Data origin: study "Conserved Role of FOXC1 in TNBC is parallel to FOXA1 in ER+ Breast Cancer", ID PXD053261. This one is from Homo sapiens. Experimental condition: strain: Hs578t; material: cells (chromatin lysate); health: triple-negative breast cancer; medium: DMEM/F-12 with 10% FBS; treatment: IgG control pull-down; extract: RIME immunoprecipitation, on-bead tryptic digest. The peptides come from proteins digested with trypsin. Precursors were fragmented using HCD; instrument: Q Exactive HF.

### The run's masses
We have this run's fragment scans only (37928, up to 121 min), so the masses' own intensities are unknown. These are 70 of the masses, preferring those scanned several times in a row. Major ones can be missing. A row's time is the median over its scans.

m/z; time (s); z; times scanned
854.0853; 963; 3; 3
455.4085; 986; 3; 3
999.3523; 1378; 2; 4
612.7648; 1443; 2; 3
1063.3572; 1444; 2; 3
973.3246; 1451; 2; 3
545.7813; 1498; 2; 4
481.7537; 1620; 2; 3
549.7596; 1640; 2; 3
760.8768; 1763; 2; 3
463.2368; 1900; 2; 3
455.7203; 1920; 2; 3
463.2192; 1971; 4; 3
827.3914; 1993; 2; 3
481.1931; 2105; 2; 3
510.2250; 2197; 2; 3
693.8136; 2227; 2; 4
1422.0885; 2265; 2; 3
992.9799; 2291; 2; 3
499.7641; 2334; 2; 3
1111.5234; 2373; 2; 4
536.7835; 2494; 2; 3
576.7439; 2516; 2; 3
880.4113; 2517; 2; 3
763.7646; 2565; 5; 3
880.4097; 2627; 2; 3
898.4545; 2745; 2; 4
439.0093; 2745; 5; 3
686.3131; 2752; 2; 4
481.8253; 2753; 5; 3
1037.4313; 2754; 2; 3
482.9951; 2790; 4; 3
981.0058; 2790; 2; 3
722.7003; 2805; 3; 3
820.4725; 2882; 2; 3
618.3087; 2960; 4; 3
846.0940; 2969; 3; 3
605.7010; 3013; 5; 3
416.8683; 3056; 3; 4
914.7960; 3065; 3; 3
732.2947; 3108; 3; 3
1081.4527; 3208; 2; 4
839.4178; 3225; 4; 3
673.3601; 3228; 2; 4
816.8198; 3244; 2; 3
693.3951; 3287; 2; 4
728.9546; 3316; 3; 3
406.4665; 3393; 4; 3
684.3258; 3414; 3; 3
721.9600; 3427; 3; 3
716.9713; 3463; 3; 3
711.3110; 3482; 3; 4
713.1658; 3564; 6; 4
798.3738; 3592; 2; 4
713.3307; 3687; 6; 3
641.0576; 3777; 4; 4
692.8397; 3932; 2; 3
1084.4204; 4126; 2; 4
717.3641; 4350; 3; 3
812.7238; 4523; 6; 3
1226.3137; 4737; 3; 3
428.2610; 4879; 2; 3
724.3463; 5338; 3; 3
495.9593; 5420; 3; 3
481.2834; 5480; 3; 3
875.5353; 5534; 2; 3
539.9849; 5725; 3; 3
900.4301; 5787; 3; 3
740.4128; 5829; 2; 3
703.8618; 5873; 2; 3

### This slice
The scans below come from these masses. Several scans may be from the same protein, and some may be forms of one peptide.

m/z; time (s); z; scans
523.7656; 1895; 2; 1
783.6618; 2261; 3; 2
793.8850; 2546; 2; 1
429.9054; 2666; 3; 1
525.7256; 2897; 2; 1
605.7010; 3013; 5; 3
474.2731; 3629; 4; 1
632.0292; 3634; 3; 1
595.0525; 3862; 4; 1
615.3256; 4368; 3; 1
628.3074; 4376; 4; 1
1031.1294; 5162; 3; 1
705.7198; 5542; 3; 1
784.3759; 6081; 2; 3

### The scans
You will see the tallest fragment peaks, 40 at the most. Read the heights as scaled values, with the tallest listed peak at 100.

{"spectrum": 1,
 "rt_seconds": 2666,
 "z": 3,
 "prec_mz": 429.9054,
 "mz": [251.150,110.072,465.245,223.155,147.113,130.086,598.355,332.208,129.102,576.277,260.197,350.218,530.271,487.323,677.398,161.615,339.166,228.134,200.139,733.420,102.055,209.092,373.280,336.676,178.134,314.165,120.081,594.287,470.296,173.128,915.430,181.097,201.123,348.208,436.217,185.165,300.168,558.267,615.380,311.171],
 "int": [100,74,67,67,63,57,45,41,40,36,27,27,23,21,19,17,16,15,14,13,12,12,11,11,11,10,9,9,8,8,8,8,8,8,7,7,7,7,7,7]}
Peak assignments: 147.11 (y1 +K) | 260.20 (y2 +I) | 251.15 (b2 +HI) | 129.10 (y1-18) | 130.09 (y1-17) | 223.16 (a2) | 110.07 (immonium H)
Ranked matches:
#1 HIPHIQGNMIK | 99%

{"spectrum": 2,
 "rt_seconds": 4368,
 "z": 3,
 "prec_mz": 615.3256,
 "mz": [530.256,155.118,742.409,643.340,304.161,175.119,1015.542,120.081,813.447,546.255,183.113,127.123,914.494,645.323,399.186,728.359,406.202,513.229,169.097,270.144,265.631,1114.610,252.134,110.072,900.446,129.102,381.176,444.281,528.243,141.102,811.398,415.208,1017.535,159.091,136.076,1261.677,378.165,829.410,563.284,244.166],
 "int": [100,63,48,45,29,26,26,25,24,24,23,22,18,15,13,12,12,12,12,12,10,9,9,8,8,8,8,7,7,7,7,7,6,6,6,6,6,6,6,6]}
Peak assignments: 175.12 (y1 +R) | 304.16 (y2 +E) | 643.34 (b6) | 813.45 (b8 +AV) | 728.36 (y6-18)
Ranked matches:
#1 TTAQLQAVERELAEER | 90%

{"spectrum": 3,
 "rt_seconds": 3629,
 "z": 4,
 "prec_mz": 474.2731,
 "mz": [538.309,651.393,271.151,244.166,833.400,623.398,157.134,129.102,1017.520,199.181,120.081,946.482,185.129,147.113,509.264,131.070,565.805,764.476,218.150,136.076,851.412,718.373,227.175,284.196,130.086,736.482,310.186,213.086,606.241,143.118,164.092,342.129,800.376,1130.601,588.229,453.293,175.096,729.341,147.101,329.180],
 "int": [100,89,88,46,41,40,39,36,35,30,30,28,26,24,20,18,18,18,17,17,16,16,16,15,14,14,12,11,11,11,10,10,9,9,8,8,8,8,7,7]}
Peak assignments: 147.11 (y1 +K) | 218.15 (y2 +A) | 718.37 (y6) | 833.40 (y7 +D) | 946.48 (y8 +L) | 1017.52 (y9 +A) | 509.26 (y9^2) | 1130.60 (y10 +I) | 565.81 (y10^2) | 136.08 (b2^2 +(+27.99)-KN) | 764.48 (b7) | 130.09 (y1-17) | 329.18 (y3-18) | 129.10 (a1) | 157.13 (internal IA-28) | 185.13 (internal IA) | 199.18 (internal LI-28) | 227.18 (internal LI) | 284.20 (internal LGL)
Ranked matches:
#1 (+27.99)-KNPLGLIIALDENKEAK | 65%

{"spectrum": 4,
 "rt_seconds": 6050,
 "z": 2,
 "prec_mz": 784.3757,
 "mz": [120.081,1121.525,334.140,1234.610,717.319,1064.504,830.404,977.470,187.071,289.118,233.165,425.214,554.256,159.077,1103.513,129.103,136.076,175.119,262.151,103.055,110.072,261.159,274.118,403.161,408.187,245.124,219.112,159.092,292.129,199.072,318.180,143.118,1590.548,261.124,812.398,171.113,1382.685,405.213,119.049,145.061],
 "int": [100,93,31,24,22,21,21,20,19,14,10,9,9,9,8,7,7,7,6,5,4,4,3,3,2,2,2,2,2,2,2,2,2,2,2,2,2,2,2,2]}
Peak assignments: 175.12 (y1 +R) | 262.15 (y2 +S) | 425.21 (y3 +Y) | 554.26 (y4 +E) | 717.32 (y5 +Y) | 830.40 (y6 +L) | 977.47 (y7 +F) | 1064.50 (y8 +S) | 1121.53 (y9 +G) | 1234.61 (y10 +L) | 187.07 (b2 +DA) | 334.14 (b3 +F) | 245.12 (y2-17) | 408.19 (y3-17) | 812.40 (y6-18) | 1103.51 (y9-18) | 159.08 (a2) | 143.12 (internal LG-28) | 145.06 (internal GS) | 171.11 (internal LG) | 219.11 (internal AF) | 233.17 (internal FL-28) | 261.16 (internal FL) | 274.12 (internal GSF-18) | 292.13 (internal GSF) | 318.18 (internal FLG) | 405.21 (internal FLGS) | 120.08 (immonium F) | 136.08 (immonium Y)
Ranked matches:
#1 DAFLGSFLYEYSR | 99%

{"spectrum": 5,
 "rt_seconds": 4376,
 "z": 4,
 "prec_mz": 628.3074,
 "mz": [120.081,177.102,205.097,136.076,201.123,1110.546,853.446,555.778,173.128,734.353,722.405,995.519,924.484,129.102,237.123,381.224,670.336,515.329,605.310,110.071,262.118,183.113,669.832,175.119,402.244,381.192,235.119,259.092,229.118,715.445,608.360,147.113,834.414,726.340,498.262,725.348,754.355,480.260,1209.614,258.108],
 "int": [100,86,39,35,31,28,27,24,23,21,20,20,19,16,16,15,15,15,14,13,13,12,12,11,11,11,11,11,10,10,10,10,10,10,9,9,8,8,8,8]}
Peak assignments: 147.11 (y1 +K) | 381.22 (y3 +PH) | 608.36 (y5 +AR) | 722.41 (y6 +N) | 853.45 (y7 +M) | 924.48 (y8 +A) | 995.52 (y9 +A) | 498.26 (y9^2) | 1110.55 (y10 +D) | 555.78 (y10^2) | 1209.61 (y11 +V) | 605.31 (y11^2) | 669.83 (y12^2 +E) | 734.35 (y13^2 +E) | 834.41 (y15^2 +TV) | 205.10 (b2 +GF) | 262.12 (b3 +G) | 129.10 (y1-18) | 725.35 (y13-18^2) | 754.36 (b7-18) | 177.10 (a2) | 173.13 (internal VT-28) | 183.11 (internal VT-18) | 201.12 (internal VT) | 229.12 (internal VE) | 235.12 (internal PH) | 258.11 (internal DAA) | 259.09 (internal EE) | 110.07 (immonium H) | 120.08 (immonium F) | 136.08 (immonium Y) | 670.34 (y12^2 M+1)
Ranked matches:
#1 GFGFVTYATVEEVDAAMNARPHK | 99%

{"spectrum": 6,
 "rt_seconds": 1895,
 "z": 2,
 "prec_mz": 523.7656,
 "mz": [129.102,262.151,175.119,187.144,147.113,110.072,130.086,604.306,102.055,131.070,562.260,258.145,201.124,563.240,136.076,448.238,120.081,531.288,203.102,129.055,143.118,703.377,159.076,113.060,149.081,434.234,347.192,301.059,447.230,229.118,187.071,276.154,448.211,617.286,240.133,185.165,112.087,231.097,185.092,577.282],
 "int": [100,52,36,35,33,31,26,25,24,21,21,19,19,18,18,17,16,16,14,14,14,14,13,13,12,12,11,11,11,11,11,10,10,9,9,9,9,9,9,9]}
Peak assignments: 175.12 (y1 +R) | 262.15 (y2 +S) | 448.21 (y4 +AD) | 604.31 (y6 +GV) | 102.06 (a1) | 112.09 (immonium R-17)
Ranked matches:
#1 EAGKGGVADSR | 85%

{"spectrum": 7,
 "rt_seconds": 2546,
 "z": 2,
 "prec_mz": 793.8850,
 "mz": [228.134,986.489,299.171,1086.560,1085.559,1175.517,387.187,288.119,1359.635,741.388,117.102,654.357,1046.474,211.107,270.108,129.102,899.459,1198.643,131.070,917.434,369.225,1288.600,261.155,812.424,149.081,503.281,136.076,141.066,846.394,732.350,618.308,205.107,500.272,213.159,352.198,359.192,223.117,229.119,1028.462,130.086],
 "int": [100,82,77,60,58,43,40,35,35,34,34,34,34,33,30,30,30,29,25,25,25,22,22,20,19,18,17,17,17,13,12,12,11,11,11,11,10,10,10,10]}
Peak assignments: 261.16 (y2 +NK) | 503.28 (y4 +LE) | 618.31 (y5 +D) | 732.35 (y6 +N) | 846.39 (y7 +N) | 917.43 (y8 +A) | 1046.47 (y9 +E) | 1175.52 (y10 +E) | 1288.60 (y11 +L) | 1359.64 (y12 +A) | 228.13 (b2 +VQ) | 299.17 (b3 +A) | 129.10 (y1-18) | 130.09 (y1-17) | 1028.46 (y9-18) | 211.11 (b2-17) | 229.12 (internal DL)
Ranked matches:
#1 VQALEEANNDLENK | 99%

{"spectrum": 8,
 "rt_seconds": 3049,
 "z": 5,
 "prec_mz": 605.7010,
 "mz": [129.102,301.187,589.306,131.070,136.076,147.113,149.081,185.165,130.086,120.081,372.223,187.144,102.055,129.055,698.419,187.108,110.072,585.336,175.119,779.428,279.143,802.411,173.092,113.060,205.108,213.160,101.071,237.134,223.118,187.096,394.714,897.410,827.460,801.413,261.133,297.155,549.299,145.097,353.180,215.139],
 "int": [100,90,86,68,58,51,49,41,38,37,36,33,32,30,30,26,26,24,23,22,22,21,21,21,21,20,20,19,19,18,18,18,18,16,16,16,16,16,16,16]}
Peak assignments: 147.11 (y1 +K) | 301.19 (y3 +PG) | 372.22 (y4 +A) | 585.34 (y6 +NV) | 698.42 (y7 +I) | 827.46 (y8 +E) | 129.10 (y1-18) | 130.09 (y1-17) | 187.11 (y2-17) | 101.07 (immonium Q) | 102.06 (immonium E) | 110.07 (immonium H)
Ranked matches:
#1 KNHKEEMSQLTGQNSGDVNVEINVAPGK isolated at M+1 | 40%
#2 KNHKEEMSQLTGQN(+0.98)SGDVNVEINVAPGK | 15%
#3 KNHKEEMSQLTGQNSGDVN(+0.98)VEINVAPGK | 15%
#4 KN(+0.98)HKEEMSQLTGQNSGDVNVEINVAPGK | 5%

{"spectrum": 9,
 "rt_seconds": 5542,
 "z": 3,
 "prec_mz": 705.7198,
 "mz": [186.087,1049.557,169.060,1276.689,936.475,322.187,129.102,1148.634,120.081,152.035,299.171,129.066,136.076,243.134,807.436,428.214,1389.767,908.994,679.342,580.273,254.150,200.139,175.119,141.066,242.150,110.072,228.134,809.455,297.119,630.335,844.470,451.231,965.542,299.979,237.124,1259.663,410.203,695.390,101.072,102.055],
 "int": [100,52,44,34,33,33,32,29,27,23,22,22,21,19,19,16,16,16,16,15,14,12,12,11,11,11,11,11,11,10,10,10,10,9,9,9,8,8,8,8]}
Peak assignments: 175.12 (y1 +R) | 322.19 (y2 +F) | 451.23 (y3 +E) | 580.27 (y4 +E) | 679.34 (y5 +V) | 807.44 (y6 +K) | 936.48 (y7 +E) | 1049.56 (y8 +L) | 1148.63 (y9 +V) | 1276.69 (y10 +Q) | 1389.77 (y11 +L) | 695.39 (y11^2) | 844.47 (y14^2 +ANL) | 908.99 (y15^2 +E) | 965.54 (y16^2 +L) | 186.09 (b2 +GQ) | 299.17 (b3 +L) | 428.21 (b4 +E) | 1259.66 (y10-17) | 630.34 (y10-17^2) | 169.06 (b2-17) | 410.20 (b4-18) | 200.14 (internal NL-28) | 228.13 (internal NL) | 242.15 (internal QL) | 243.13 (internal LE) | 101.07 (immonium Q) | 102.06 (immonium E) | 120.08 (immonium F)
Ranked matches:
#1 GQLEANLLQVLEKVEEFR | 99%

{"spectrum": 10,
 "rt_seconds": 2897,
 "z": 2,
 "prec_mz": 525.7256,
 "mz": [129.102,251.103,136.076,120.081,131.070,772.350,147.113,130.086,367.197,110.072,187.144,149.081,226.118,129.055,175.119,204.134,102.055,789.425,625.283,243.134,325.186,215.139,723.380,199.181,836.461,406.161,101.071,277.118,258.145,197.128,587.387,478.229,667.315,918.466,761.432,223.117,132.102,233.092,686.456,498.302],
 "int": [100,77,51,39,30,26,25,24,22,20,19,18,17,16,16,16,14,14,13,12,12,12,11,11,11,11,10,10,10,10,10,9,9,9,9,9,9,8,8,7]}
Peak assignments: 147.11 (y1 +K) | 204.13 (y2 +G) | 367.20 (y3 +Y) | 625.28 (y5 +EE) | 772.35 (y6 +F) | 129.10 (y1-18) | 130.09 (y1-17) | 478.23 (y4-18) | 251.10 (a2) | 406.16 (internal FEE) | 102.06 (immonium E) | 120.08 (immonium F) | 136.08 (immonium Y)
Ranked matches:
#1 DYFEEYGK | 90%

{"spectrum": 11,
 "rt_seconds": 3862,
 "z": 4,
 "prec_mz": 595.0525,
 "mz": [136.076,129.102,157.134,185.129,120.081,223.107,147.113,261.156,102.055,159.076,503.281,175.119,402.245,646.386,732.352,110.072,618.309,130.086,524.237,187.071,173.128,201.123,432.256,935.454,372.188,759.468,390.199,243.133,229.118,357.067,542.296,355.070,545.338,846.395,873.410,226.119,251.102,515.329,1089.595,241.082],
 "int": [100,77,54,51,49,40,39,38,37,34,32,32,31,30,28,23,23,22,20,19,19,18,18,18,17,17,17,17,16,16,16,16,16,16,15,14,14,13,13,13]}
Compared with scan 7, this peptide measures about 790.43 Da heavier. Shared peaks include scan 7's y2, y4, y5, y6 and y7. Shifted by that mass: scan 7's b3 to 1089.60 (b10 here).
Peak assignments: 147.11 (y1 +K) | 261.16 (y2 +N) | 390.20 (y3 +E) | 503.28 (y4 +L) | 618.31 (y5 +D) | 732.35 (y6 +N) | 846.40 (y7 +N) | 185.13 (b2 +LA) | 1089.60 (b10) | 129.10 (y1-18) | 130.09 (y1-17) | 372.19 (y3-18) | 157.13 (a2) | 159.08 (internal AS) | 201.12 (internal LD-28) | 223.11 (internal SY-28) | 229.12 (internal LD) | 243.13 (internal LE) | 251.10 (internal SY) | 102.06 (immonium E) | 136.08 (immonium Y)
Ranked matches:
#1 LASYLDKVQALEEANNDLENK | 90%

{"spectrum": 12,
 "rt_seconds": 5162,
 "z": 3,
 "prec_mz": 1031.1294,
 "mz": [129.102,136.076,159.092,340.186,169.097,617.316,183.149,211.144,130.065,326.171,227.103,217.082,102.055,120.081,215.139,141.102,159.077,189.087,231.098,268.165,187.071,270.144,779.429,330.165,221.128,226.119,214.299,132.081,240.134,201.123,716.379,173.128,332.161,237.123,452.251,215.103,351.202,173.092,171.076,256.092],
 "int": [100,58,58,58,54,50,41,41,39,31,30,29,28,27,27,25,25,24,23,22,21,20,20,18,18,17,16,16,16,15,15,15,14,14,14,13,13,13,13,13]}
Peak assignments: 102.06 (immonium E) | 120.08 (immonium F) | 136.08 (immonium Y)
Ranked matches:
#1 TTGRRSSGHSEYSDSEGHSGFSQRPHSR isolated at M+2 | 35%
#2 TTGRRSSGHSEYSDSEGHSGFSQ(+0.98)RPHSR isolated at M+1 | 15%
A deamidated peptide is hard to tell from a heavier isotope of the unmodified one.

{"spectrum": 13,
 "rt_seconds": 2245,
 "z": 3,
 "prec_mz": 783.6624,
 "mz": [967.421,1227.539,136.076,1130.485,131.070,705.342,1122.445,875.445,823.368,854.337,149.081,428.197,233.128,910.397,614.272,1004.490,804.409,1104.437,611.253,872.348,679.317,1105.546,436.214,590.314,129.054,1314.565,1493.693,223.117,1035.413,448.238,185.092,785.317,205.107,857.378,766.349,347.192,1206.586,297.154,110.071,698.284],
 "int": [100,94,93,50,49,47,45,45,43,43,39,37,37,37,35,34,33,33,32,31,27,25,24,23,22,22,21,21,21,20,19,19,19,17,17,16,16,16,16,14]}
Peak assignments: 436.21 (y4) | 679.32 (y6 +GW) | 766.35 (y7 +S) | 823.37 (y8 +G) | 910.40 (y9 +S) | 967.42 (y10 +G) | 1130.49 (y11 +Y) | 1227.54 (y12 +P) | 614.27 (y12^2) | 1314.57 (y13 +S) | 611.25 (b7) | 698.28 (b8 +S) | 785.32 (b9 +S) | 872.35 (b10 +S) | 1035.41 (b11 +Y) | 1122.45 (b12 +S) | 854.34 (b10-18) | 1104.44 (b12-18) | 185.09 (internal SP) | 110.07 (immonium H) | 136.08 (immonium Y)
Ranked matches:
#1 HGSGSGQSSSYSPYGSGSGWSSSR | 99%

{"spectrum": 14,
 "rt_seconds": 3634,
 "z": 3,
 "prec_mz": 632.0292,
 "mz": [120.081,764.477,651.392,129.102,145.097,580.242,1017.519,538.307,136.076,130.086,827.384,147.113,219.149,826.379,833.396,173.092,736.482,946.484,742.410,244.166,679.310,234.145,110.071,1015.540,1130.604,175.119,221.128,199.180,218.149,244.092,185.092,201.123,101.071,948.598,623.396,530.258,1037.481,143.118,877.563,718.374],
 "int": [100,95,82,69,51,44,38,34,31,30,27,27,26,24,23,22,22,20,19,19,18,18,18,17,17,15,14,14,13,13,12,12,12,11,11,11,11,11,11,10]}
Peak assignments: 147.11 (y1 +K) | 218.15 (y2 +A) | 718.37 (y6) | 833.40 (y7 +D) | 946.48 (y8 +L) | 1017.52 (y9 +A) | 1130.60 (y10 +I) | 136.08 (b2^2 +(+27.99)-KN) | 538.31 (b5 +PLG) | 651.39 (b6 +L) | 764.48 (b7 +I) | 877.56 (b8 +I) | 948.60 (b9 +A) | 130.09 (y1-17) | 201.12 (y2-17) | 129.10 (a1) | 244.09 (internal EN)
Ranked matches:
#1 (+27.99)-KNPLGLIIALDENKEAK | 30%

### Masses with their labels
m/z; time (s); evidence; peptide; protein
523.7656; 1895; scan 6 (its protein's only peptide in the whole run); EAGKGGVADSR; SLC44A1 (rests on one peptide)
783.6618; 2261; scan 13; HGSGSGQSSSYSPYGSGSGWSSSR; HRNR, a contaminant
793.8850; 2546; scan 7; VQALEEANNDLENK; KRT9 (or a close relative), a contaminant
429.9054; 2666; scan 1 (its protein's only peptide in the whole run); HIPHIQGNMIK; SLC15A2 (rests on one peptide)
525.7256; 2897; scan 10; DYFEEYGK; HNRNPA2B1
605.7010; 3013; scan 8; KNHKEEMSQLTGQNSGDVNVEINVAPGK isolated at M+1 (only a guess); KRT9 (or a close relative), a contaminant, if the peptide is right
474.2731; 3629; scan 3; (+27.99)-KNPLGLIIALDENKEAK (uncertain); MGAM, if the peptide is right
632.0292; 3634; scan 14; (+27.99)-KNPLGLIIALDENKEAK (only a guess); MGAM, if the peptide is right
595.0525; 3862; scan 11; LASYLDKVQALEEANNDLENK; KRT9 (or a close relative), a contaminant
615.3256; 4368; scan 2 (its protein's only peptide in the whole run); TTAQLQAVERELAEER; WWC3 (rests on one peptide)
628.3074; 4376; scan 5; GFGFVTYATVEEVDAAMNARPHK; HNRNPA1 (or a close relative)
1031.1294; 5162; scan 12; TTGRRSSGHSEYSDSEGHSGFSQRPHSR isolated at M+2 (only a guess); FLG2, a contaminant, if the peptide is right
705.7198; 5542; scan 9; GQLEANLLQVLEKVEEFR; KRT80 (or a close relative), a contaminant
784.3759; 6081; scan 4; DAFLGSFLYEYSR; ALB of Bos taurus, a contaminant

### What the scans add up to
- Scans 7 and 11: 2 peptides of Keratin, type I cytoskeletal 9 (KRT9, P35527), a common contaminant. These scans cover residues 164-184 of its 623 residues. Scan 8 may belong here too.